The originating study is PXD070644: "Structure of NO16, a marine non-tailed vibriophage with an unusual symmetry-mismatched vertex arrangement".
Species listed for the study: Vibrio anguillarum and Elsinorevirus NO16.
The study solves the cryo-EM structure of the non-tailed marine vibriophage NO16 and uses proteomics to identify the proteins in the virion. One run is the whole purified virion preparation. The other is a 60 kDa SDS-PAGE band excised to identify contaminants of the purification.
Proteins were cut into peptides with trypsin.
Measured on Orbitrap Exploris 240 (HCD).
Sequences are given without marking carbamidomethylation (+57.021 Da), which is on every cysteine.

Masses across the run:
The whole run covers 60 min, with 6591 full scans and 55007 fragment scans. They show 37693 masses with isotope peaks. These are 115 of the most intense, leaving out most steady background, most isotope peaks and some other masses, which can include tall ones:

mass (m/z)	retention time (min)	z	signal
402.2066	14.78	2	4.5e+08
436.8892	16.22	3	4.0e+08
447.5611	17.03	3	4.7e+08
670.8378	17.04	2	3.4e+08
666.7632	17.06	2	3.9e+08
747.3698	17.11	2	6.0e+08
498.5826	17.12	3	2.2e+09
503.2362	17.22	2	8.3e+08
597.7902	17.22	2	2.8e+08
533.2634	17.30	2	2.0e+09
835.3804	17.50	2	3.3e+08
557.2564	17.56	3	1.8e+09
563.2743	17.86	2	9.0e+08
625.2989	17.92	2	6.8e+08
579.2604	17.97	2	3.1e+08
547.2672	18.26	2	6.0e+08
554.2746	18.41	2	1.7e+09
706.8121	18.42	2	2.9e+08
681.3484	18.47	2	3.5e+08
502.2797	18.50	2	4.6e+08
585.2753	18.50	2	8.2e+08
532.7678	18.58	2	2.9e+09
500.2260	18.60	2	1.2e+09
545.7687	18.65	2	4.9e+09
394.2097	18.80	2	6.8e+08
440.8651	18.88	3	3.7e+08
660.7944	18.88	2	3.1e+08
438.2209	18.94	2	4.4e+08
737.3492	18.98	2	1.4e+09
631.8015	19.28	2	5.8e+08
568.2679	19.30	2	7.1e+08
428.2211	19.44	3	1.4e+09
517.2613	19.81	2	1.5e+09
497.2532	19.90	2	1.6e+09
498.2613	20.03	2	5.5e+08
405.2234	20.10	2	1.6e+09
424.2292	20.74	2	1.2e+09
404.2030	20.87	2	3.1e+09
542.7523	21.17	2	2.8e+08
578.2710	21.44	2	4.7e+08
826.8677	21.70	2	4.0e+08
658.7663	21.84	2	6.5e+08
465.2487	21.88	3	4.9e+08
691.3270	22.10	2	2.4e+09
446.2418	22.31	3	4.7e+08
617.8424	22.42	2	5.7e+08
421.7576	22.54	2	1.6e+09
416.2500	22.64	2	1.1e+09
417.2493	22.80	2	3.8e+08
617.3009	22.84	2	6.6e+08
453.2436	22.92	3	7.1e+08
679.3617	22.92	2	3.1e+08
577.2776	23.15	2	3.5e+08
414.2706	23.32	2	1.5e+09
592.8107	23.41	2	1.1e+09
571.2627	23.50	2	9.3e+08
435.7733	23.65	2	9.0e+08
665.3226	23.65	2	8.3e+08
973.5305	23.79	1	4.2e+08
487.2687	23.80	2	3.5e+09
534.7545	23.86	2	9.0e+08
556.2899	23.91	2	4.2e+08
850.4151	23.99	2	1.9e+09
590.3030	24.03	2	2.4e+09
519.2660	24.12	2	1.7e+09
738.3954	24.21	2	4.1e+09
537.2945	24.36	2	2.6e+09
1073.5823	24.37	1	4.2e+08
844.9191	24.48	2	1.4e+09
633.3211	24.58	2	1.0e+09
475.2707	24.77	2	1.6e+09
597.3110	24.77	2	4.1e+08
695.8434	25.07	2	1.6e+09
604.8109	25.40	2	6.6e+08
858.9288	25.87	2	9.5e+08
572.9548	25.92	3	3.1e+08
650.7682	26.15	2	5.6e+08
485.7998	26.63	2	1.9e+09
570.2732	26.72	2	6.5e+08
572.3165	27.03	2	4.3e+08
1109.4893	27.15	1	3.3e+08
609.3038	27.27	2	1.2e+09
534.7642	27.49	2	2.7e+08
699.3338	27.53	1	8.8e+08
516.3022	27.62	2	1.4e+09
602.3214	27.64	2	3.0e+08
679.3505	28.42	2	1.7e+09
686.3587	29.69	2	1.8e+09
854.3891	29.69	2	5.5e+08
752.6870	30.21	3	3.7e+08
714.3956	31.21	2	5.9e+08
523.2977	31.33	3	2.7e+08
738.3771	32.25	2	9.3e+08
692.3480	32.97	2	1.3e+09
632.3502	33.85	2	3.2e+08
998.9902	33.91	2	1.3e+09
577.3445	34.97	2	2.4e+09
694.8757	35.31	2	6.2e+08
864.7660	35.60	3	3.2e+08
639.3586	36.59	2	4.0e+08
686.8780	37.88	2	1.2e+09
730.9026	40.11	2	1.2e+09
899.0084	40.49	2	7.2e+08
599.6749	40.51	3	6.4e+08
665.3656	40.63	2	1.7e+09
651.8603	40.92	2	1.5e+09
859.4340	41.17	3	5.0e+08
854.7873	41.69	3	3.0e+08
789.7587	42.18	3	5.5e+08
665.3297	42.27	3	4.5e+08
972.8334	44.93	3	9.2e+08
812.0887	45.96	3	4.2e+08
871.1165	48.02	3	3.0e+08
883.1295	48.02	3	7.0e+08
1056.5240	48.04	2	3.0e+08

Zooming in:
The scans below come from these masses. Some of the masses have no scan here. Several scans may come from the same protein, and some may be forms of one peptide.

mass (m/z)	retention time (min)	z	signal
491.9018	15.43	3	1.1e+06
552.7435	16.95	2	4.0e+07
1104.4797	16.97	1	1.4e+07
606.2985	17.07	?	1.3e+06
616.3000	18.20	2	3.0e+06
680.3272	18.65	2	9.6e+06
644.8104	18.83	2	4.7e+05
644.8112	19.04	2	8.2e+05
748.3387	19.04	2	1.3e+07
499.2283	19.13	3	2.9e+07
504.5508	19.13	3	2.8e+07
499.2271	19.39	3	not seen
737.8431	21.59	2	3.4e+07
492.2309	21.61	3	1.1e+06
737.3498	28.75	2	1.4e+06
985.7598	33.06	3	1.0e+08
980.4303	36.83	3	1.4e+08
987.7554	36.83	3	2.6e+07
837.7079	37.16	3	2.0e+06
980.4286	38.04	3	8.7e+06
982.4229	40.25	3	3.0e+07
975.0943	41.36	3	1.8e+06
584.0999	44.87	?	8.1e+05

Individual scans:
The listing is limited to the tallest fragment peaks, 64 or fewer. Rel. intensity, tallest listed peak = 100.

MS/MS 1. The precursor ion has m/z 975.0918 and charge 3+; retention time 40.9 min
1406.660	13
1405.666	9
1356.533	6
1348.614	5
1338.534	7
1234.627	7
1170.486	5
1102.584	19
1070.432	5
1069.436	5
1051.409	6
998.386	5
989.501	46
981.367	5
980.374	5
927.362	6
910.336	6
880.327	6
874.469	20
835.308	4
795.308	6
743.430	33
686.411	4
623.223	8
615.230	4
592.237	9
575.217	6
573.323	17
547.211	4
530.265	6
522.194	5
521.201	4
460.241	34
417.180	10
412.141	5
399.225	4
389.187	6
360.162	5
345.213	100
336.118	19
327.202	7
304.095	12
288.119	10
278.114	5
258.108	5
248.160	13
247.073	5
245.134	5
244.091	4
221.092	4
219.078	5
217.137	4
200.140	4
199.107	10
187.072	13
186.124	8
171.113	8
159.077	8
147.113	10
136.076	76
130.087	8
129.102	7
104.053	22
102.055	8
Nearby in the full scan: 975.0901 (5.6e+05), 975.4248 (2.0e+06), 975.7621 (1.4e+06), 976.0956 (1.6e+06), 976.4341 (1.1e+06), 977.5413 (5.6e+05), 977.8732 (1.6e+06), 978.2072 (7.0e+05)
Assignment: AGEGNYGYNAATGEYGDMIDMGILDPTK 90%
Source protein: Chaperonin GroEL (groL, A0ABD4KMS5)
Identified fragments: 147.11 y(1), 248.16 y(2), 345.21 y(3), 460.24 y(4), 573.32 y(5), 686.41 y(6), 743.43 y(7), 874.47 y(8), 989.50 y(9), 1102.58 y(10), 1405.67 y(13), 258.11 b(3), 592.24 b(6), 129.10 y(1)-H2O, 130.09 y(1)-NH3, 327.20 y(3)-H2O, 412.14 b(5)-NH3, 980.37 b(10)-NH3, 1051.41 b(11)-NH3, 1338.53 b(14)-NH3, 159.08 internal TG, 171.11 internal GI, 187.07 internal GE, 199.11 internal PT, 217.14 internal MI-CO, 219.08 internal DM-CO, 221.09 internal YG, 244.09 internal GEG, 245.13 internal MI, 247.07 internal DM, 278.11 internal NY, 288.12 internal TGE, 304.10 internal GDM, 336.12 internal YGD, 360.16 internal DMI, 399.23 internal GILD, 417.18 internal GDMI, 102.06 imm E, 104.05 imm M, 136.08 imm Y, 1406.66 y(13) M+1

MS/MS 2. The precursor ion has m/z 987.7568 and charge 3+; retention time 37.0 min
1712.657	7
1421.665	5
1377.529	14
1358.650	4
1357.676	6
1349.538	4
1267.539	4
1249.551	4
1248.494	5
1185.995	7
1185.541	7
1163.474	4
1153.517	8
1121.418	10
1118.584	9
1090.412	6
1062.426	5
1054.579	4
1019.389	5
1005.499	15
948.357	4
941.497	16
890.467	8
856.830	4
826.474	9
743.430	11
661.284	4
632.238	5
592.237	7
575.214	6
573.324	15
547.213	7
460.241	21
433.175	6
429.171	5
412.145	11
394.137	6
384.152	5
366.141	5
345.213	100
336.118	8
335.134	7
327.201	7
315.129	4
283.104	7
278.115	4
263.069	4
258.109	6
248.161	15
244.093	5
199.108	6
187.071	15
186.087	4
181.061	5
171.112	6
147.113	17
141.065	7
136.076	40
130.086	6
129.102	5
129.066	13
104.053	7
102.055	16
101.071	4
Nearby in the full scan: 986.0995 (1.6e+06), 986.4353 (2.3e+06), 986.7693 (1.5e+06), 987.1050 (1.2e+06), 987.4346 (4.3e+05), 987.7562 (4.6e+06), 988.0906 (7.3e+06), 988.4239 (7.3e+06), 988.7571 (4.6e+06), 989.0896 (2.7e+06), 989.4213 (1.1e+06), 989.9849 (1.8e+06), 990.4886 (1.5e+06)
Assignment: no peptide assigned

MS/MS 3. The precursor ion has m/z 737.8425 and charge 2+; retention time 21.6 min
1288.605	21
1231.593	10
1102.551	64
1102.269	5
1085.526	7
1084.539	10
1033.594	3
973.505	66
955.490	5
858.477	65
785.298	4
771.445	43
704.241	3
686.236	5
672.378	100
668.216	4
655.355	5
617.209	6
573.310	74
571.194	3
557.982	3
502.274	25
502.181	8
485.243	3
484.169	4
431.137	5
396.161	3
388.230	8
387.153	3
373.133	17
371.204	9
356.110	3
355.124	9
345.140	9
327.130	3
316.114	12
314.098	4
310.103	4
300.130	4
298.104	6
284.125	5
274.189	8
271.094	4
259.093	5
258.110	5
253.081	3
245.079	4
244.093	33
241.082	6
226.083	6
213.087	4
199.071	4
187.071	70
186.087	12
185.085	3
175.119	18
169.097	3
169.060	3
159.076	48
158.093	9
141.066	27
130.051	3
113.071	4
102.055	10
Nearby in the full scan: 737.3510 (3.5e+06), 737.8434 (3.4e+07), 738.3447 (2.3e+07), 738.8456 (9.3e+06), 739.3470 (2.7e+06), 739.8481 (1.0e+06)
Assignment: N(deam)AGEEDSVVANNVR 98%
Source protein: Chaperonin GroEL (groL, A0ABD4KMS5)
Identified fragments: 175.12 y(1), 274.19 y(2), 388.23 y(3), 502.27 y(4), 573.31 y(5), 672.38 y(6), 771.45 y(7), 858.48 y(8), 973.51 y(9), 1102.55 y(10), 1231.59 y(11), 1288.61 y(12), 187.07 b(2), 244.09 b(3), 373.13 b(4), 502.18 b(5), 617.21 b(6), 704.24 b(7), 158.09 y(1)-NH3, 371.20 y(3)-NH3, 485.24 y(4)-NH3, 655.36 y(6)-NH3, 955.49 y(9)-H2O, 1084.54 y(10)-H2O, 1085.53 y(10)-NH3, 169.06 b(2)-H2O, 226.08 b(3)-H2O, 355.12 b(4)-H2O, 356.11 b(4)-NH3, 484.17 b(5)-H2O, 785.30 b(8)-H2O, 159.08 a(2), 345.14 a(4), 186.09 internal AN, 241.08 internal EE-H2O, 245.08 internal ED, 258.11 internal AGE, 259.09 internal EE, 298.10 internal GEE-H2O, 300.13 internal ANN, 316.11 internal GEE, 387.15 internal AGEE, 102.06 imm E

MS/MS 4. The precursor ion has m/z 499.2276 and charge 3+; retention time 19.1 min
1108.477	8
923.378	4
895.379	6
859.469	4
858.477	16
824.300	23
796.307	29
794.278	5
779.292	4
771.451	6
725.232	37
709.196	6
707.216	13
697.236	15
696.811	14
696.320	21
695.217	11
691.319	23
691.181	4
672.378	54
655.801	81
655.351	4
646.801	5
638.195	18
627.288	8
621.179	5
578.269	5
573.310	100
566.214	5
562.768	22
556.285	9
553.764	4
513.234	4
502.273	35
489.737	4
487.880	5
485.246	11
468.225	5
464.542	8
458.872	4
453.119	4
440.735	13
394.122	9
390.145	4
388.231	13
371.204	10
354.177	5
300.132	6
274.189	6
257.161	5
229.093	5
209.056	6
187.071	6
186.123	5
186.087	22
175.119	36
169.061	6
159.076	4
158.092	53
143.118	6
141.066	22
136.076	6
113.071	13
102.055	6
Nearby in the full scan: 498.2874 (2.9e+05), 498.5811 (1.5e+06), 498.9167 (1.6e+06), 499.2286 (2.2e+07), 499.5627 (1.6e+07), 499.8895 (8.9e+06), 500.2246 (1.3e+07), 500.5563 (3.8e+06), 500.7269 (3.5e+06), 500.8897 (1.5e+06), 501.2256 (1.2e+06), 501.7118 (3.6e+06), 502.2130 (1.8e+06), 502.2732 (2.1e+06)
Relative to scan 3, this peptide measures about 20.99 Da heavier. The peaks in common include that scan's y(1), y(2), y(3), y(4), y(5), y(6), y(7) and y(8). Moved by the same mass: scan 3's b(7) to 725.23.
Assignment: NAGEEDSVVANNVR and a sodium ion in place of a proton (+21.982 Da), position not fixed by the fragments 90%
Source protein: Chaperonin GroEL (groL, A0ABD4KMS5)
Identified fragments: 175.12 y(1), 274.19 y(2), 388.23 y(3), 502.27 y(4), 573.31 y(5), 672.38 y(6), 771.45 y(7), 858.48 y(8), 562.77 y(10)^2, 627.29 y(11)^2, 655.80 y(12)^2, 691.32 y(13)^2, 186.09 b(2), 725.23 b(7), 824.30 b(8), 923.38 b(9), 257.16 y(2)-NH3, 371.20 y(3)-NH3, 485.25 y(4)-NH3, 556.29 y(5)-NH3, 655.35 y(6)-NH3, 553.76 y(10)-H2O^2, 646.80 y(12)-H2O^2, 169.06 b(2)-NH3, 621.18 b(6)-NH3, 707.22 b(7)-H2O, 158.09 a(2), 697.24 a(7), 796.31 a(8), 895.38 a(9), 159.08 internal GE-CO, 187.07 internal GE, 229.09 internal NN, 300.13 internal ANN, 102.06 imm E

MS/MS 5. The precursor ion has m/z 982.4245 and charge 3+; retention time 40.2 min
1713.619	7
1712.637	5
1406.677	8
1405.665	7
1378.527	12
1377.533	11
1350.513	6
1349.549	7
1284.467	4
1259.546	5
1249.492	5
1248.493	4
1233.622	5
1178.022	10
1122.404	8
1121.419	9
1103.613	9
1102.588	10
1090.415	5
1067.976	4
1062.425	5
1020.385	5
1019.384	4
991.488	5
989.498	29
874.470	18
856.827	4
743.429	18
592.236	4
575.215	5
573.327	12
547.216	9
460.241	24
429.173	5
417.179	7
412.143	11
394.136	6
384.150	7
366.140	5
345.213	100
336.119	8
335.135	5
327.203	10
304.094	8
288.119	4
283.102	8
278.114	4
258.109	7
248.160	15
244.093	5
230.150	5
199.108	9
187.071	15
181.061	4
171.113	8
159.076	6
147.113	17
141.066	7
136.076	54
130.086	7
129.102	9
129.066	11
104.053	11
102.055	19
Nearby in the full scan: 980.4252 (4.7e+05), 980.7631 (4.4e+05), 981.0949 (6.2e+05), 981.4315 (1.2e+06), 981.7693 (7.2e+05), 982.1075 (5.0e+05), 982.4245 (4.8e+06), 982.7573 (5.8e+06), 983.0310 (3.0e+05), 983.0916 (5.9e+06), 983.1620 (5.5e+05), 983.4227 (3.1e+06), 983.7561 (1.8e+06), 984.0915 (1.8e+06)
Assignment: not identified

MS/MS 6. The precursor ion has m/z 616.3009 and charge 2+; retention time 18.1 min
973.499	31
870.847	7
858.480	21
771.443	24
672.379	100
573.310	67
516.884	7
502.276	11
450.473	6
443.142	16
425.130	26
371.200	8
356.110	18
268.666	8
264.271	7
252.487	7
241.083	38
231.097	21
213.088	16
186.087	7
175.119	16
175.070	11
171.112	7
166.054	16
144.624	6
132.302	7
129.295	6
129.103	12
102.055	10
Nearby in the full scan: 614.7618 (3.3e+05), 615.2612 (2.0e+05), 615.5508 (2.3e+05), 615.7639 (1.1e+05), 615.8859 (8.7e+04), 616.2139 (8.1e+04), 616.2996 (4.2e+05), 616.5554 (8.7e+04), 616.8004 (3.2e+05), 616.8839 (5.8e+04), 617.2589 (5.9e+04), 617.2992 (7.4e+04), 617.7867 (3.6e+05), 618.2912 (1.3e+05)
Compared with scan 3, the neutral mass is about 243.08 Da lighter. The peaks in common include scan 3's y(1), y(4), y(5), y(6), y(7), y(8) and y(9).
Assignment: EEDSVVANNVR 99%
Source protein: Chaperonin GroEL (groL, A0ABD4KMS5)
Identified fragments: 175.12 y(1), 502.28 y(4), 573.31 y(5), 672.38 y(6), 771.44 y(7), 858.48 y(8), 973.50 y(9), 371.20 y(3)-NH3, 241.08 b(2)-H2O, 356.11 b(3)-H2O, 443.14 b(4)-H2O, 102.06 a(1), 231.10 a(2), 171.11 internal VA, 186.09 internal AN

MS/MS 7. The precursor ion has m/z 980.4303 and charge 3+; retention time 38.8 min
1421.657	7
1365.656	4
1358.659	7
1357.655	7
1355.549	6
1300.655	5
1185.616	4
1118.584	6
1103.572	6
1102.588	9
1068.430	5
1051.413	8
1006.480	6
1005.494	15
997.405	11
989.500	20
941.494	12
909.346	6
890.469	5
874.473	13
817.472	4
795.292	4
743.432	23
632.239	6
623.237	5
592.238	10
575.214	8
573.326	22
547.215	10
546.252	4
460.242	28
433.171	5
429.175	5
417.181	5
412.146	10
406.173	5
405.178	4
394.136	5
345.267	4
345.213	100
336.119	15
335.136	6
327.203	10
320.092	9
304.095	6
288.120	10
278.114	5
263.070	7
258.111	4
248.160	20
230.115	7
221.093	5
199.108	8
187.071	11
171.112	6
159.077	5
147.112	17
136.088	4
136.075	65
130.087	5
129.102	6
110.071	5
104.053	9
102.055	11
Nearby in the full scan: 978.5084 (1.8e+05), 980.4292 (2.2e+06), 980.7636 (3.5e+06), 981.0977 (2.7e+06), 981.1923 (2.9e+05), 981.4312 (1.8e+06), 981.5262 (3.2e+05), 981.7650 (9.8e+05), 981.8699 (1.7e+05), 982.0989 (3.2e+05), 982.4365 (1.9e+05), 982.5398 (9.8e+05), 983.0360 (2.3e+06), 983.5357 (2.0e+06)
Compared with scan 1, this peptide measures about 16.02 Da heavier. Recurring here: scan 1's y(2), y(3), y(4), y(5), y(7), y(8), y(9) and y(10). Shifted by that mass: scan 1's y(13) to 1421.66.
Assignment: AGEGNYGYNAATGEYGDM(ox)IDMGILDPTK 85%; else AGEGNYGYNAATGEYGDMIDM(ox)GILDPTK 15%
Too few site-determining ions to place the modification firmly.
Source protein: Chaperonin GroEL (groL, A0ABD4KMS5)
Identified fragments, taking the likeliest candidate: 147.11 y(1), 248.16 y(2), 345.21 y(3), 460.24 y(4), 573.33 y(5), 743.43 y(7), 874.47 y(8), 989.50 y(9), 1102.59 y(10), 1421.66 y(13), 258.11 b(3), 429.18 b(5), 592.24 b(6), 997.41 b(10), 1068.43 b(11), 1355.55 b(14), 129.10 y(1)-H2O, 130.09 y(1)-NH3, 327.20 y(3)-H2O, 1185.62 y(11)-CH4SO, 1300.66 y(12)-CH4SO, 412.15 b(5)-NH3, 575.21 b(6)-NH3, 632.24 b(7)-NH3, 795.29 b(8)-NH3, 909.35 b(9)-NH3, 1051.41 b(11)-NH3, 230.12 a(3), 159.08 internal TG, 171.11 internal GI, 187.07 internal GE, 199.11 internal PT, 221.09 internal YG, 263.07 internal DM(ox), 278.11 internal NY, 288.12 internal TGE, 304.10 internal DMG, 320.09 internal GDM(ox), 335.14 internal GNY, 336.12 internal YGD, 406.17 internal GYNA, 417.18 internal IDMG, 102.06 imm E, 104.05 imm M, 136.08 imm Y

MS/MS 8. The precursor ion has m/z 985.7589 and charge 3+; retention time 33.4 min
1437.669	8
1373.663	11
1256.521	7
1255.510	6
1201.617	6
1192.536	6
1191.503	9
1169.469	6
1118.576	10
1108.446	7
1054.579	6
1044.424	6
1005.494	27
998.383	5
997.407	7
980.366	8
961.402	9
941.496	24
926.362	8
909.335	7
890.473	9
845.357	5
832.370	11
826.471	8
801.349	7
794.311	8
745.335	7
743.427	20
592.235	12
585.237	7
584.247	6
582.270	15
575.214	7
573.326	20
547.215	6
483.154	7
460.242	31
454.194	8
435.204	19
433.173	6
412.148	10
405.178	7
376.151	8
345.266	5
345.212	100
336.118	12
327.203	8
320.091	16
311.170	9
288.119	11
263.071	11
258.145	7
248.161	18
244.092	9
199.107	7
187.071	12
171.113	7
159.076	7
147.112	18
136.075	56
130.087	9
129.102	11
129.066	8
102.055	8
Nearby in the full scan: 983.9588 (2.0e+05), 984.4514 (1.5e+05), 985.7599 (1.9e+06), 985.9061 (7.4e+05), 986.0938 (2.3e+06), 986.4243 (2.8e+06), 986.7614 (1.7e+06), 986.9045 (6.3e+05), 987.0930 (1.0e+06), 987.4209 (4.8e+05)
Relative to scan 7, the neutral mass is about 15.99 Da heavier. Shared peaks include that scan's b(6), b(10), y(1), y(2), y(3), y(4), y(5) and y(7). Moved by the same mass: that scan's y(8) to 890.47, y(9) to 1005.49, y(10) to 1118.58, y(13) to 1437.67.
Assignment: AGEGNYGYNAATGEYGDM(ox)IDM(ox)GILDPTK 99%
Source protein: Chaperonin GroEL (groL, A0ABD4KMS5)
Identified fragments: 147.11 y(1), 248.16 y(2), 345.21 y(3), 460.24 y(4), 573.33 y(5), 743.43 y(7), 890.47 y(8), 1005.49 y(9), 1118.58 y(10), 1437.67 y(13), 129.07 b(2), 592.24 b(6), 926.36 b(9), 997.41 b(10), 1169.47 b(12), 129.10 y(1)-H2O, 130.09 y(1)-NH3, 327.20 y(3)-H2O, 826.47 y(8)-CH4SO, 941.50 y(9)-CH4SO, 1054.58 y(10)-CH4SO, 1201.62 y(11)-CH4SO, 1373.66 y(13)-CH4SO, 412.15 b(5)-NH3, 575.21 b(6)-NH3, 794.31 b(8)-H2O, 909.34 b(9)-NH3, 980.37 b(10)-NH3, 159.08 internal TG, 171.11 internal GI, 187.07 internal GE, 199.11 internal PT, 244.09 internal GEG, 263.07 internal DM(ox), 288.12 internal TGE, 320.09 internal GDM(ox), 336.12 internal YGD, 433.17 internal GDM(ox)I, 483.15 internal YGDM(ox), 102.06 imm E, 136.08 imm Y

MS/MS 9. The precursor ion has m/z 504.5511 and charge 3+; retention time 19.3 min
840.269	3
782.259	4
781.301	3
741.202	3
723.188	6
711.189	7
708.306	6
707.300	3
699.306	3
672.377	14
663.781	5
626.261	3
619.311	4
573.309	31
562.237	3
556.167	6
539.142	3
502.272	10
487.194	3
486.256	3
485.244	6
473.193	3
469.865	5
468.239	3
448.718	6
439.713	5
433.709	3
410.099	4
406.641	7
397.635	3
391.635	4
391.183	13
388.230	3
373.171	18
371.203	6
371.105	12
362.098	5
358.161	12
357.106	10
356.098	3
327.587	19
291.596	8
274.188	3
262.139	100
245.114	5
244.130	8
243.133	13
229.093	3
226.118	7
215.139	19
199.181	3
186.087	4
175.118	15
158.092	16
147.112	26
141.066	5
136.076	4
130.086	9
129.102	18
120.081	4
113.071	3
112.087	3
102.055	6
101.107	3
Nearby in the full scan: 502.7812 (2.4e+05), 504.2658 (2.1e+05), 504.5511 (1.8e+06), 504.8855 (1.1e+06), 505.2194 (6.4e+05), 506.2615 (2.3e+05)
Assignment: no peptide assigned

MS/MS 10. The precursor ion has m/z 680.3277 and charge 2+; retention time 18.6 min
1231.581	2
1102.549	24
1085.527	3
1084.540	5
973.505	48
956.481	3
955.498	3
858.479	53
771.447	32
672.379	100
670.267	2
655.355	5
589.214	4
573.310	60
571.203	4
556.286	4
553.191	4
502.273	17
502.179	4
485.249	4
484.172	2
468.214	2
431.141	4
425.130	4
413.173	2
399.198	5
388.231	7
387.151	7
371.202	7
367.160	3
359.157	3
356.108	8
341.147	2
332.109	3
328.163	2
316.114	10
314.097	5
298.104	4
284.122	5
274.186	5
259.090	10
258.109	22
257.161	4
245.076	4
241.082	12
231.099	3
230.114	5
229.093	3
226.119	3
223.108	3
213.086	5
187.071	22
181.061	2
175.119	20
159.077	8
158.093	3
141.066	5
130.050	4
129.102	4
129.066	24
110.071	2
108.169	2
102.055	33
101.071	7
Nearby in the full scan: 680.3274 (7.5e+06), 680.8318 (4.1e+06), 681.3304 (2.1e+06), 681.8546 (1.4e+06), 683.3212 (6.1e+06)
Compared with scan 6, this peptide measures about 128.05 Da heavier. Recurring here: scan 6's y(1), y(4), y(5), y(6), y(7), y(8) and y(9).
Assignment: AGEEDSVVANNVR 99%
Source protein: Chaperonin GroEL (groL, A0ABD4KMS5)
Identified fragments: 175.12 y(1), 274.19 y(2), 388.23 y(3), 502.27 y(4), 573.31 y(5), 672.38 y(6), 771.45 y(7), 858.48 y(8), 973.51 y(9), 1102.55 y(10), 1231.58 y(11), 129.07 b(2), 258.11 b(3), 387.15 b(4), 502.18 b(5), 589.21 b(6), 158.09 y(1)-NH3, 257.16 y(2)-NH3, 371.20 y(3)-NH3, 485.25 y(4)-NH3, 556.29 y(5)-NH3, 655.36 y(6)-NH3, 955.50 y(9)-H2O, 956.48 y(9)-NH3, 1084.54 y(10)-H2O, 1085.53 y(10)-NH3, 484.17 b(5)-H2O, 571.20 b(6)-H2O, 670.27 b(7)-H2O, 101.07 a(2), 230.11 a(3), 359.16 a(4), 159.08 internal GE-CO, 187.07 internal GE, 229.09 internal NN, 231.10 internal EE-CO, 241.08 internal EE-H2O, 245.08 internal ED, 259.09 internal EE, 298.10 internal GEE-H2O, 314.10 internal EDS-H2O, 316.11 internal GEE, 328.16 internal NNV, 332.11 internal EDS, 399.20 internal VANN, 431.14 internal GEED, 102.06 imm E

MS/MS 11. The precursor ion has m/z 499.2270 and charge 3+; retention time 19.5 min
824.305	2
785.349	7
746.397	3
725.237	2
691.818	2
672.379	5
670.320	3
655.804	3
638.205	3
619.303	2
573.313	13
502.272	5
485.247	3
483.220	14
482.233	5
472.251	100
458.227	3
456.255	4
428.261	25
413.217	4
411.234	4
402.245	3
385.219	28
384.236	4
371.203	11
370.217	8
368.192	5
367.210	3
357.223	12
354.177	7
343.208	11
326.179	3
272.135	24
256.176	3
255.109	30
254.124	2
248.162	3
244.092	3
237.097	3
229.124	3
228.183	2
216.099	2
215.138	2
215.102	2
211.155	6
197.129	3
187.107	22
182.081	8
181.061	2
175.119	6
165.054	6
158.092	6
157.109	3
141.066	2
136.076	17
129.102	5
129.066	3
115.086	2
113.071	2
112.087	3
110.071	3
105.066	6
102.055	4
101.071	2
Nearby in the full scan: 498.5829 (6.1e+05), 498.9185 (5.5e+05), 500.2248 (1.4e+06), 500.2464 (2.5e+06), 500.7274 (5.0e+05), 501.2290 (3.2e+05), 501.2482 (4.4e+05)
Assignment: NAGEEDSVVANNVR and a sodium ion in place of a proton (+21.982 Da), position not fixed by the fragments 40%
Source protein: Chaperonin GroEL (groL, A0ABD4KMS5), if the peptide is right
Identified fragments: 175.12 y(1), 502.27 y(4), 573.31 y(5), 672.38 y(6), 655.80 y(12)^2, 638.21 b(6), 725.24 b(7), 824.31 b(8), 157.11 y(1)-H2O, 256.18 y(2)-H2O, 371.20 y(3)-NH3, 485.25 y(4)-NH3, 158.09 a(2), 102.06 imm E, 112.09 imm R-NH3

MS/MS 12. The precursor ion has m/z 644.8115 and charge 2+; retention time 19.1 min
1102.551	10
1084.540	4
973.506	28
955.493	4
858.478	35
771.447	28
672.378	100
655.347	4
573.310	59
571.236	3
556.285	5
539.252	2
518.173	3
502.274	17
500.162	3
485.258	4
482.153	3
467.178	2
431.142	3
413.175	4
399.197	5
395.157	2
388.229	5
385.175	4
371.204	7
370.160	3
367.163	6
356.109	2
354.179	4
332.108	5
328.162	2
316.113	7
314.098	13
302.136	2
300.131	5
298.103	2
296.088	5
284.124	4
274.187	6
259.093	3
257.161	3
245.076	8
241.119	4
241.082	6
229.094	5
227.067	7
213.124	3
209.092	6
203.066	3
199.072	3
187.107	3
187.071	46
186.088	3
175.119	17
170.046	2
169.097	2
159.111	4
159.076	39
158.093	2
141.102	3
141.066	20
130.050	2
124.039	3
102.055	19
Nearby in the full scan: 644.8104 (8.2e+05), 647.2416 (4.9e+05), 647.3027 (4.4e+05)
Relative to scan 6, this peptide measures about 57.02 Da heavier. The peaks in common include scan 6's y(1), y(4), y(5), y(6), y(7), y(8) and y(9).
Assignment: GEEDSVVANNVR 99%
Source protein: Chaperonin GroEL (groL, A0ABD4KMS5)
Identified fragments: 175.12 y(1), 274.19 y(2), 388.23 y(3), 502.27 y(4), 573.31 y(5), 672.38 y(6), 771.45 y(7), 858.48 y(8), 973.51 y(9), 1102.55 y(10), 187.07 b(2), 316.11 b(3), 431.14 b(4), 518.17 b(5), 158.09 y(1)-NH3, 257.16 y(2)-NH3, 371.20 y(3)-NH3, 556.29 y(5)-NH3, 655.35 y(6)-NH3, 955.49 y(9)-H2O, 1084.54 y(10)-H2O, 298.10 b(3)-H2O, 500.16 b(5)-H2O, 159.08 a(2), 159.11 internal SV-CO, 169.10 internal SV-H2O, 186.09 internal AN, 187.11 internal SV, 203.07 internal DS, 227.07 internal ED-H2O, 229.09 internal NN, 241.08 internal EE-H2O, 245.08 internal ED, 259.09 internal EE, 284.12 internal DSV-H2O, 300.13 internal ANN, 302.14 internal DSV, 314.10 internal EDS-H2O, 328.16 internal NNV, 332.11 internal EDS, 399.20 internal VANN, 102.06 imm E

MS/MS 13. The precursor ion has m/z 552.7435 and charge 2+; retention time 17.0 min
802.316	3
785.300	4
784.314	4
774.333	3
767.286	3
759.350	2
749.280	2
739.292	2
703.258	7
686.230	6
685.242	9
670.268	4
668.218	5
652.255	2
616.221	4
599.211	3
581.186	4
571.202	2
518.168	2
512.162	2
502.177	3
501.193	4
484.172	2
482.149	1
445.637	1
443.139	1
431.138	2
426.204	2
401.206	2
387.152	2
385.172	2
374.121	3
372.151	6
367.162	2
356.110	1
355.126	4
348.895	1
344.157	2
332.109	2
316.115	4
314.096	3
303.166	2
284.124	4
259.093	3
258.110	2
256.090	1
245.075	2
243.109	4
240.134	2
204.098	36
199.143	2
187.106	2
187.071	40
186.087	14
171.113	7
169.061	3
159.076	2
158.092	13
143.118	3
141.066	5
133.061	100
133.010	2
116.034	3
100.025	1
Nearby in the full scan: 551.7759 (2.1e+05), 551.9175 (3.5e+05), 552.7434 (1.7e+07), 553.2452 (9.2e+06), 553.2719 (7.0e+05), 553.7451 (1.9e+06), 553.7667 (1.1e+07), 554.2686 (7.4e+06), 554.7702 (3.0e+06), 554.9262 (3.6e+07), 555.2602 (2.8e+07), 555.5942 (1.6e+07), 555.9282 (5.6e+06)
Assignment: NAGEEDSVVAN 99%
Source protein: Chaperonin GroEL (groL, A0ABD4KMS5)
Identified fragments: 133.06 y(1), 204.10 y(2), 303.17 y(3), 186.09 b(2), 243.11 b(3), 372.15 b(4), 501.19 b(5), 616.22 b(6), 703.26 b(7), 802.32 b(8), 116.03 y(1)-NH3, 187.07 y(2)-NH3, 169.06 b(2)-NH3, 355.13 b(4)-NH3, 484.17 b(5)-NH3, 685.24 b(7)-H2O, 686.23 b(7)-NH3, 784.31 b(8)-H2O, 785.30 b(8)-NH3, 158.09 a(2), 344.16 a(4), 143.12 internal VA-CO, 171.11 internal VA, 187.11 internal SV, 199.14 internal VV, 245.08 internal ED, 258.11 internal AGE, 259.09 internal EE, 314.10 internal EDS-H2O, 316.12 internal GEE, 332.11 internal EDS, 356.11 internal EED-H2O, 374.12 internal EED, 387.15 internal AGEE, 401.21 internal DSVV, 431.14 internal GEED

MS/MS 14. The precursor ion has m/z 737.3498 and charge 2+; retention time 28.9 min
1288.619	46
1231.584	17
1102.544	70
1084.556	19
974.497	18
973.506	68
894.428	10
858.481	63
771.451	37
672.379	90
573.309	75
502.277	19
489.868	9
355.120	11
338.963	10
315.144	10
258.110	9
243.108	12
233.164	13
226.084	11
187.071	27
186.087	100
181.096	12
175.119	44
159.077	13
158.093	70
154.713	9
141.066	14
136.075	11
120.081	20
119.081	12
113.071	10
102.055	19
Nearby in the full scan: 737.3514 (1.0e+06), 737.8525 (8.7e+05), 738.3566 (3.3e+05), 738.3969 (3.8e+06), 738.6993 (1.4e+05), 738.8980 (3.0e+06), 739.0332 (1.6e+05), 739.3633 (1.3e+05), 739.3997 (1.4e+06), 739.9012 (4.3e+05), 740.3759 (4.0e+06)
Relative to scan 3, the neutral mass is about 0.99 Da lighter. The peaks in common include that scan's y(5), y(6), y(7), y(8), y(9), y(10), y(11) and y(12). Moved by the same mass: scan 3's b(2) to 186.09, b(3) to 243.11.
Assignment: NAGEEDSVVANNVR 99%
Source protein: Chaperonin GroEL (groL, A0ABD4KMS5)
Identified fragments: 175.12 y(1), 502.28 y(4), 573.31 y(5), 672.38 y(6), 771.45 y(7), 858.48 y(8), 973.51 y(9), 1102.54 y(10), 1231.58 y(11), 1288.62 y(12), 186.09 b(2), 243.11 b(3), 226.08 b(3)-NH3, 355.12 b(4)-NH3, 158.09 a(2), 159.08 internal GE-CO, 187.07 internal GE, 258.11 internal AGE, 102.06 imm E

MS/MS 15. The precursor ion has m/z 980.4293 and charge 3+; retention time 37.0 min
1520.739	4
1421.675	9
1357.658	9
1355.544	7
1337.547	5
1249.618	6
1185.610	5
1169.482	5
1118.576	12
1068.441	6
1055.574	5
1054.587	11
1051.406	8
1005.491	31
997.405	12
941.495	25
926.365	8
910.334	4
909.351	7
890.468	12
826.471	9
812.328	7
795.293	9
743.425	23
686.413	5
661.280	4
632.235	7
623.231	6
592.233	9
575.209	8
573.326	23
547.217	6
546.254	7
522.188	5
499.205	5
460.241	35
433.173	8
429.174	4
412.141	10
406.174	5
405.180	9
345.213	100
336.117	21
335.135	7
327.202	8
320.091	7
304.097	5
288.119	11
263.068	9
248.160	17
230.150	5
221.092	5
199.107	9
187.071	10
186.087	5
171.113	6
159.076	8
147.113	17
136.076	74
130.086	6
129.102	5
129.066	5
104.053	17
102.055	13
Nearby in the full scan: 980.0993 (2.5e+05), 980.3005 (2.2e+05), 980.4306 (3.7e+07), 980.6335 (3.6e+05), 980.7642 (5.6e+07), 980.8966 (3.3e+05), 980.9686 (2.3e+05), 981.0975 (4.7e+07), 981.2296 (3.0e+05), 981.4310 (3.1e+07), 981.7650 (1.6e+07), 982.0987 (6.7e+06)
The same precursor as scan 7, but 2 min earlier. A modification may sit on another residue here, which would move the fragments between the two sites. Recurring here: scan 7's b(14), y(1), y(2), y(3), y(4), y(5), y(7) and y(13).
Assignment: AGEGNYGYNAATGEYGDMIDM(ox)GILDPTK 99%
Source protein: Chaperonin GroEL (groL, A0ABD4KMS5)
Identified fragments: 147.11 y(1), 248.16 y(2), 345.21 y(3), 460.24 y(4), 573.33 y(5), 686.41 y(6), 743.43 y(7), 890.47 y(8), 1005.49 y(9), 1118.58 y(10), 1249.62 y(11), 1421.68 y(13), 129.07 b(2), 429.17 b(5), 592.23 b(6), 812.33 b(8), 926.37 b(9), 997.41 b(10), 1068.44 b(11), 1169.48 b(12), 1355.54 b(14), 129.10 y(1)-H2O, 130.09 y(1)-NH3, 230.15 y(2)-H2O, 327.20 y(3)-H2O, 826.47 y(8)-CH4SO, 941.50 y(9)-CH4SO, 1520.74 y(14)-CH4SO, 412.14 b(5)-NH3, 575.21 b(6)-NH3, 632.24 b(7)-NH3, 795.29 b(8)-NH3, 909.35 b(9)-NH3, 1051.41 b(11)-NH3, 1337.55 b(14)-H2O, 159.08 internal TG, 171.11 internal GI, 186.09 internal NA, 187.07 internal GE, 199.11 internal PT, 221.09 internal YG, 263.07 internal DM(ox), 288.12 internal TGE, 304.10 internal GDM, 320.09 internal DM(ox)G, 335.14 internal GNY, 336.12 internal YGD, 406.17 internal GYNA, 433.17 internal IDM(ox)G, 102.06 imm E, 104.05 imm M, 136.08 imm Y

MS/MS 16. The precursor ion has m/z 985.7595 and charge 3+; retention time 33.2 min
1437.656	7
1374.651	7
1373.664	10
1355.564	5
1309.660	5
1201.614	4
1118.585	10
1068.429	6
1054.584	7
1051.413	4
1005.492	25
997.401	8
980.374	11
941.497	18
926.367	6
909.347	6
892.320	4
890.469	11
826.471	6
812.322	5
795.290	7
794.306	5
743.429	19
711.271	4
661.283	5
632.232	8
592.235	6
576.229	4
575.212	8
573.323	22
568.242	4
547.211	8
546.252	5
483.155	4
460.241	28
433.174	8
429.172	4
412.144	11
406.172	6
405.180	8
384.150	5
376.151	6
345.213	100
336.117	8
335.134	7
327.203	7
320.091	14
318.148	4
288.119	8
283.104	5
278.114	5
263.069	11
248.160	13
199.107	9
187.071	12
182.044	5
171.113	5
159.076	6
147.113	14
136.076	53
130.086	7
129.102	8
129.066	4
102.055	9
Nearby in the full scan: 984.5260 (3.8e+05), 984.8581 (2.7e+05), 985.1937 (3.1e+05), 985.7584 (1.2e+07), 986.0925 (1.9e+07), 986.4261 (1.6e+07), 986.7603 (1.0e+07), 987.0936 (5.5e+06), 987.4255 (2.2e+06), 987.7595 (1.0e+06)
Same precursor as scan 8 and at about the same time. The peaks in common include scan 8's y(3), y(4), y(5), y(7), y(8), y(9), y(10) and y(13).
Assignment: AGEGNYGYNAATGEYGDM(ox)IDM(ox)GILDPTK 99%
Source protein: Chaperonin GroEL (groL, A0ABD4KMS5)
Identified fragments: 147.11 y(1), 248.16 y(2), 345.21 y(3), 460.24 y(4), 573.32 y(5), 743.43 y(7), 890.47 y(8), 1005.49 y(9), 1118.59 y(10), 1437.66 y(13), 129.07 b(2), 429.17 b(5), 592.24 b(6), 812.32 b(8), 926.37 b(9), 997.40 b(10), 1068.43 b(11), 129.10 y(1)-H2O, 130.09 y(1)-NH3, 327.20 y(3)-H2O, 826.47 y(8)-CH4SO, 941.50 y(9)-CH4SO, 1054.58 y(10)-CH4SO, 1201.61 y(11)-CH4SO, 1373.66 y(13)-CH4SO, 412.14 b(5)-NH3, 575.21 b(6)-NH3, 632.23 b(7)-NH3, 794.31 b(8)-H2O, 795.29 b(8)-NH3, 909.35 b(9)-NH3, 980.37 b(10)-NH3, 1051.41 b(11)-NH3, 159.08 internal TG, 171.11 internal GI, 187.07 internal GE, 199.11 internal PT, 263.07 internal DM(ox), 278.11 internal NY, 288.12 internal TGE, 318.15 internal M(ox)GI, 320.09 internal GDM(ox), 335.13 internal GNY, 336.12 internal YGD, 376.15 internal DM(ox)I, 406.17 internal GYNA, 433.17 internal GDM(ox)I, 483.16 internal YGDM(ox), 102.06 imm E, 136.08 imm Y

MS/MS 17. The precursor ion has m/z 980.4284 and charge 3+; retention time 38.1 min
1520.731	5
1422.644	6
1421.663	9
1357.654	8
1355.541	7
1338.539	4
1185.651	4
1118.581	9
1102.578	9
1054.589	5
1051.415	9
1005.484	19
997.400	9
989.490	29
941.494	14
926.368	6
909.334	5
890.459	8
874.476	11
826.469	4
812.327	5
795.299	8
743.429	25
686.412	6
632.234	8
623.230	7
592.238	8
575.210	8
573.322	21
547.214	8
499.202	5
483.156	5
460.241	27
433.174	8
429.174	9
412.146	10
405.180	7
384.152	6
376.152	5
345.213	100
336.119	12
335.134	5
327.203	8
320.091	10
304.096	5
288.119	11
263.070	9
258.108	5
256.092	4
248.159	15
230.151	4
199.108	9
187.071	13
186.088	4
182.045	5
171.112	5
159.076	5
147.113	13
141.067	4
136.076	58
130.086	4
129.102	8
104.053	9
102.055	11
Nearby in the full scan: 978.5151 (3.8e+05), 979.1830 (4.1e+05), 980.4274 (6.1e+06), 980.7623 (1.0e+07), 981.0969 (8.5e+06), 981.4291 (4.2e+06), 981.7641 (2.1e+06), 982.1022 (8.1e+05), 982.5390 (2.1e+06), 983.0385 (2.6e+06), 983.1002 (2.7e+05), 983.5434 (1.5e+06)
Same precursor as scan 15. A modification may sit on another residue here, which would move the fragments between the two sites. The peaks in common include scan 15's y(1), y(2), y(3), y(4), y(5), y(6), y(7) and y(13).
Assignment: AGEGNYGYNAATGEYGDM(ox)IDMGILDPTK 65%; else AGEGNYGYNAATGEYGDMIDM(ox)GILDPTK 30%
Too few site-determining ions to place the modification firmly.
Source protein: Chaperonin GroEL (groL, A0ABD4KMS5)
Identified fragments, taking the likeliest candidate: 147.11 y(1), 248.16 y(2), 345.21 y(3), 460.24 y(4), 573.32 y(5), 686.41 y(6), 743.43 y(7), 874.48 y(8), 989.49 y(9), 1102.58 y(10), 1421.66 y(13), 258.11 b(3), 429.17 b(5), 592.24 b(6), 812.33 b(8), 926.37 b(9), 997.40 b(10), 1355.54 b(14), 129.10 y(1)-H2O, 130.09 y(1)-NH3, 230.15 y(2)-H2O, 327.20 y(3)-H2O, 1520.73 y(14)-CH4SO, 412.15 b(5)-NH3, 575.21 b(6)-NH3, 632.23 b(7)-NH3, 795.30 b(8)-NH3, 909.33 b(9)-NH3, 1051.42 b(11)-NH3, 1338.54 b(14)-NH3, 141.07 internal TG-H2O, 159.08 internal TG, 171.11 internal GI, 186.09 internal NA, 187.07 internal GE, 199.11 internal PT, 263.07 internal DM(ox), 288.12 internal TGE, 304.10 internal DMG, 320.09 internal GDM(ox), 335.13 internal GNY, 336.12 internal YGD, 376.15 internal DM(ox)I, 384.15 internal YGY, 433.17 internal GDM(ox)I, 483.16 internal YGDM(ox), 102.06 imm E, 104.05 imm M, 136.08 imm Y

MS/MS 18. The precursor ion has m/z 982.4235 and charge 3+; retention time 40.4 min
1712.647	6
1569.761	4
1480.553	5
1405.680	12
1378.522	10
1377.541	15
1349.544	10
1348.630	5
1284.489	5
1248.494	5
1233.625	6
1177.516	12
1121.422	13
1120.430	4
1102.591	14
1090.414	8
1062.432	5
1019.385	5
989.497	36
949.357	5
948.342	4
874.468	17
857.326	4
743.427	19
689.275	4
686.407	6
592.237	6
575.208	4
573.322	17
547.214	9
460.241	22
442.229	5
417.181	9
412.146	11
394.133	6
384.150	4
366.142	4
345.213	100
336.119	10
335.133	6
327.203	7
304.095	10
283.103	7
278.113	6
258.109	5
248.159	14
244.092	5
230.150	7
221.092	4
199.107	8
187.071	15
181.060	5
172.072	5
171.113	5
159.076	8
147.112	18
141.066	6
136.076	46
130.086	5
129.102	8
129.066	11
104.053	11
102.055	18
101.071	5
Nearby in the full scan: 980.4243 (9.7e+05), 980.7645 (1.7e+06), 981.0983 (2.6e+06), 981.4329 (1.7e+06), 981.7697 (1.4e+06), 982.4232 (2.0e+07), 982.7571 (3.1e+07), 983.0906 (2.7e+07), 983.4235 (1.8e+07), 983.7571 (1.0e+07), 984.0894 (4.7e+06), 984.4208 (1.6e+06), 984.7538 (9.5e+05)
Assignment: unknown

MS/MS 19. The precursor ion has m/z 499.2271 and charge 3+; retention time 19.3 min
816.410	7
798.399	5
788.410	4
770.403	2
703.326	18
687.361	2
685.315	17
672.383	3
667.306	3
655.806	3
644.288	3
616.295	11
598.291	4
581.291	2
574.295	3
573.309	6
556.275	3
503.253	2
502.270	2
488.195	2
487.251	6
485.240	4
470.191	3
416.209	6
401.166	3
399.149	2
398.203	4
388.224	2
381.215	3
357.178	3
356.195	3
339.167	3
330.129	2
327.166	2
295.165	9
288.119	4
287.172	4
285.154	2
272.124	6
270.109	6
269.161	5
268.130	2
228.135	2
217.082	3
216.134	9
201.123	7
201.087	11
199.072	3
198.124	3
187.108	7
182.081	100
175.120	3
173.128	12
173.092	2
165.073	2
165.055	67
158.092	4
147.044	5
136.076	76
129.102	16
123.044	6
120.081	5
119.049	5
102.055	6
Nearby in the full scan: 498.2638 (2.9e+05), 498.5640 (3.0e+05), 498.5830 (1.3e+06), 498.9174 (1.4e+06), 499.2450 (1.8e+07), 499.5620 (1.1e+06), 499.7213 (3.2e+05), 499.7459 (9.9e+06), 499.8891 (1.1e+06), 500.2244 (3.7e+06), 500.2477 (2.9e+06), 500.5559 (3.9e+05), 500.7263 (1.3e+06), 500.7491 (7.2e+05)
Assignment: NAGEEDSVVANNVR with a sodium ion in place of a proton (+21.982 Da) (unlocalised) 40%
Source protein: Chaperonin GroEL (groL, A0ABD4KMS5), if the peptide is right
Identified fragments: 175.12 y(1), 388.22 y(3), 502.27 y(4), 573.31 y(5), 672.38 y(6), 487.25 y(9)^2, 655.81 y(12)^2, 485.24 y(4)-NH3, 556.28 y(5)-NH3, 158.09 a(2), 102.06 imm E

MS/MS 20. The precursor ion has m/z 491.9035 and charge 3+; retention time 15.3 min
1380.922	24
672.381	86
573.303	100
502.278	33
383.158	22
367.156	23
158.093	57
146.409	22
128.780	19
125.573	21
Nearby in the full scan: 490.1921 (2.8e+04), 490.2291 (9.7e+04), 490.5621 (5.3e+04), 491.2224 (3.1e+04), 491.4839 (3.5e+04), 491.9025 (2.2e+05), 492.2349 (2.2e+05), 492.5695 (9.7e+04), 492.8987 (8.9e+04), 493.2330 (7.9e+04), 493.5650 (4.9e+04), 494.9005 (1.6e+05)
The same neutral mass as scan 14, in a different charge state, but 14 min earlier. The peaks in common include scan 14's y(4), y(5) and y(6).
Assignment: NAGEEDSVVANNVR 60%
Source protein: Chaperonin GroEL (groL, A0ABD4KMS5), if the peptide is right
Identified fragments: 502.28 y(4), 573.30 y(5), 672.38 y(6), 158.09 a(2)

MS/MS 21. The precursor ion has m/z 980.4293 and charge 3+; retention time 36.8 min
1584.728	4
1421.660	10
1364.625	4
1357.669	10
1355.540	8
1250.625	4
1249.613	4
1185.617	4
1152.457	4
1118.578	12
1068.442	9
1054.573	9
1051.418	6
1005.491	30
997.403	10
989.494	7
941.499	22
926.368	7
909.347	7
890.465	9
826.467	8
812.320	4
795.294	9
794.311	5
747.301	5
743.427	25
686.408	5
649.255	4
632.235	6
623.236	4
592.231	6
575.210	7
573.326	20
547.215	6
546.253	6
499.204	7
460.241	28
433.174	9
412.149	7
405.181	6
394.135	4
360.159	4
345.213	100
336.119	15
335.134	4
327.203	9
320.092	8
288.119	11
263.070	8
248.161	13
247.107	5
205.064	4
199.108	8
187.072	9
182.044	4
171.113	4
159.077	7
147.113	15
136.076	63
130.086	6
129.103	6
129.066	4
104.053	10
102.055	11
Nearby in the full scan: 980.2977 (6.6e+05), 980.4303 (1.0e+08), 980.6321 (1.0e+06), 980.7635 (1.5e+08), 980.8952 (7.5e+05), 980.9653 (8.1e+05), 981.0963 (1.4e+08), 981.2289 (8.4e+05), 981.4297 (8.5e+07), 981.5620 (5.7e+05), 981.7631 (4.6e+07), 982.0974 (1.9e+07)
Same precursor as scan 15 and at about the same time. The peaks in common include scan 15's y(5), y(6), y(7), y(8), y(9), y(10), y(11) and y(13).
Assignment: AGEGNYGYNAATGEYGDMIDM(ox)GILDPTK 99%
Source protein: Chaperonin GroEL (groL, A0ABD4KMS5)
Identified fragments: 147.11 y(1), 248.16 y(2), 345.21 y(3), 460.24 y(4), 573.33 y(5), 686.41 y(6), 743.43 y(7), 890.47 y(8), 1005.49 y(9), 1118.58 y(10), 1249.61 y(11), 1364.63 y(12), 1421.66 y(13), 1584.73 y(14), 129.07 b(2), 592.23 b(6), 649.26 b(7), 812.32 b(8), 926.37 b(9), 997.40 b(10), 1068.44 b(11), 1355.54 b(14), 129.10 y(1)-H2O, 130.09 y(1)-NH3, 327.20 y(3)-H2O, 826.47 y(8)-CH4SO, 941.50 y(9)-CH4SO, 1054.57 y(10)-CH4SO, 1185.62 y(11)-CH4SO, 1357.67 y(13)-CH4SO, 412.15 b(5)-NH3, 575.21 b(6)-NH3, 632.24 b(7)-NH3, 794.31 b(8)-H2O, 795.29 b(8)-NH3, 909.35 b(9)-NH3, 1051.42 b(11)-NH3, 1152.46 b(12)-NH3, 159.08 internal TG, 171.11 internal GI, 187.07 internal GE, 199.11 internal PT, 205.06 internal M(ox)G, 263.07 internal DM(ox), 288.12 internal TGE, 320.09 internal DM(ox)G, 335.13 internal GNY, 336.12 internal YGD, 360.16 internal DMI, 433.17 internal IDM(ox)G, 102.06 imm E, 104.05 imm M, 136.08 imm Y, 1250.63 y(11) M+1

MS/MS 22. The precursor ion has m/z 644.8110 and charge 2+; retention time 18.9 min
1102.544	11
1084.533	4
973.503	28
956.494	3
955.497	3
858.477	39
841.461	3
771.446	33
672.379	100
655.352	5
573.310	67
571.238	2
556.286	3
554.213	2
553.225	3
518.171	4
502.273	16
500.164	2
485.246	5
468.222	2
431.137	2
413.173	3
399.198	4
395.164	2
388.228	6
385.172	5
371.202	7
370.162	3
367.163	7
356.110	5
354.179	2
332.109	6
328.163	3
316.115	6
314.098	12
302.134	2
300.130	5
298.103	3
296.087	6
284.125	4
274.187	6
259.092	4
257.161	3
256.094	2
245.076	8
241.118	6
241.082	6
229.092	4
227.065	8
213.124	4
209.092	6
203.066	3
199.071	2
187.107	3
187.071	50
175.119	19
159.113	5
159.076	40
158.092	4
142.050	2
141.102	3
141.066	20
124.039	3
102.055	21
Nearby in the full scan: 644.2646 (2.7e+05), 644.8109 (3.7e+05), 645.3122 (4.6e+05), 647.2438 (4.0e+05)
Same precursor as scan 12 and at about the same time. Shared peaks include that scan's y(3), y(4), y(5), y(6), y(7), y(8), y(9) and y(10).
Assignment: GEEDSVVANNVR 99%
Source protein: Chaperonin GroEL (groL, A0ABD4KMS5)
Identified fragments: 175.12 y(1), 274.19 y(2), 388.23 y(3), 502.27 y(4), 573.31 y(5), 672.38 y(6), 771.45 y(7), 858.48 y(8), 973.50 y(9), 1102.54 y(10), 187.07 b(2), 316.12 b(3), 431.14 b(4), 518.17 b(5), 158.09 y(1)-NH3, 257.16 y(2)-NH3, 371.20 y(3)-NH3, 485.25 y(4)-NH3, 556.29 y(5)-NH3, 655.35 y(6)-NH3, 955.50 y(9)-H2O, 1084.53 y(10)-H2O, 298.10 b(3)-H2O, 500.16 b(5)-H2O, 159.08 a(2), 159.11 internal SV-CO, 187.11 internal SV, 203.07 internal DS, 227.07 internal ED-H2O, 229.09 internal NN, 241.08 internal EE-H2O, 245.08 internal ED, 259.09 internal EE, 284.13 internal DSV-H2O, 300.13 internal ANN, 302.13 internal DSV, 314.10 internal EDS-H2O, 328.16 internal NNV, 332.11 internal EDS, 399.20 internal VANN, 102.06 imm E, 956.49 y(9)-H2O M+1

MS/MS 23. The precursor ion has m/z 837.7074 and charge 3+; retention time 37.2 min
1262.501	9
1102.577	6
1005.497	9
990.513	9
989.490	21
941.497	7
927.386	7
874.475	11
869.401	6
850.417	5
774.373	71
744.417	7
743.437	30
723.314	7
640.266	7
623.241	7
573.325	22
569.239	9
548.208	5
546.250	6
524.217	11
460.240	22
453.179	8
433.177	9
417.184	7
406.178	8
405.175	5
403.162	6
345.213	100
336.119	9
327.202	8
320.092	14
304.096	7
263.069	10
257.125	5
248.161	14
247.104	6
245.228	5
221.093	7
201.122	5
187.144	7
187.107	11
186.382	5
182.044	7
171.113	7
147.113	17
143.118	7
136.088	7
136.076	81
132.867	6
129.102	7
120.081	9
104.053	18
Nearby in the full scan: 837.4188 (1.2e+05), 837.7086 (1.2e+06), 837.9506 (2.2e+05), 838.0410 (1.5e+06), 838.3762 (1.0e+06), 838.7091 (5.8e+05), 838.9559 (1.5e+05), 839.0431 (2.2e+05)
Relative to scan 15, this peptide measures about 428.17 Da lighter. The peaks in common include scan 15's y(1), y(2), y(3), y(4), y(5) and y(7). Moved by the same mass: scan 15's b(10) to 569.24 (b(5) here), b(11) to 640.27 (b(6) here), b(14) to 927.39 (b(9) here).
Assignment: YGYNAATGEYGDM(ox)IDMGILDPTK 99%
Source protein: Chaperonin GroEL (groL, A0ABD4KMS5)
Identified fragments: 147.11 y(1), 248.16 y(2), 345.21 y(3), 460.24 y(4), 573.33 y(5), 743.44 y(7), 874.48 y(8), 989.49 y(9), 1102.58 y(10), 221.09 b(2), 569.24 b(5), 640.27 b(6), 927.39 b(9), 1262.50 b(12), 129.10 y(1)-H2O, 327.20 y(3)-H2O, 623.24 b(6)-NH3, 723.31 b(7)-H2O, 143.12 internal GI-CO, 171.11 internal GI, 257.13 internal NAA, 263.07 internal DM(ox), 304.10 internal DMG, 320.09 internal GDM(ox), 336.12 internal YGD, 417.18 internal IDMG, 433.18 internal GDM(ox)I, 104.05 imm M, 136.08 imm Y

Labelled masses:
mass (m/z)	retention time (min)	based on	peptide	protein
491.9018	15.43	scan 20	NAGEEDSVVANNVR (uncertain)	groL, if the peptide is right
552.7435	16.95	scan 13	NAGEEDSVVAN	groL
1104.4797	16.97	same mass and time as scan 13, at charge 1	NAGEEDSVVAN	groL
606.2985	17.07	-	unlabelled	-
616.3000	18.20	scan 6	EEDSVVANNVR	groL
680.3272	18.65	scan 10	AGEEDSVVANNVR	groL
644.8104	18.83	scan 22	GEEDSVVANNVR	groL
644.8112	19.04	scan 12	GEEDSVVANNVR	groL
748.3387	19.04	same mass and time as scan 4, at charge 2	NAGEEDSVVANNVR with a sodium ion in place of a proton (+21.982 Da); the site is not settled	groL
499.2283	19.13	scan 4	NAGEEDSVVANNVR and a sodium ion in place of a proton (+21.982 Da), position not fixed by the fragments	groL
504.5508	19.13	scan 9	unlabelled	-
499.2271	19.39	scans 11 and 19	NAGEEDSVVANNVR with a sodium ion in place of a proton (+21.982 Da); the site is not settled (only a guess)	groL, if the peptide is right
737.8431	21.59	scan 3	N(deam)AGEEDSVVANNVR	groL
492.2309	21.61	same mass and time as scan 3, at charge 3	N(deam)AGEEDSVVANNVR	groL
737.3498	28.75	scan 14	NAGEEDSVVANNVR	groL
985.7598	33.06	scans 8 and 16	AGEGNYGYNAATGEYGDM(ox)IDM(ox)GILDPTK	groL
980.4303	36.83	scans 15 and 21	AGEGNYGYNAATGEYGDMIDM(ox)GILDPTK	groL
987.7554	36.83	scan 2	unlabelled	-
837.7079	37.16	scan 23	YGYNAATGEYGDM(ox)IDMGILDPTK	groL
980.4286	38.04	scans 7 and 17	AGEGNYGYNAATGEYGDM(ox)IDMGILDPTK (site uncertain)	groL
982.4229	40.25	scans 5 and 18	unlabelled	-
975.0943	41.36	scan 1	AGEGNYGYNAATGEYGDMIDMGILDPTK	groL
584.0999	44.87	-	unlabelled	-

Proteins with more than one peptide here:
- Scans 1, 3, 4, 6, 7, 8, 10, 12, 13, 14, 15, 16, 17, 21, 22 and 23: 7 peptides of Chaperonin GroEL (groL, A0ABD4KMS5). These scans cover residues 457-498 of its 544 residues. Scans 11, 19 and 20 may belong here too.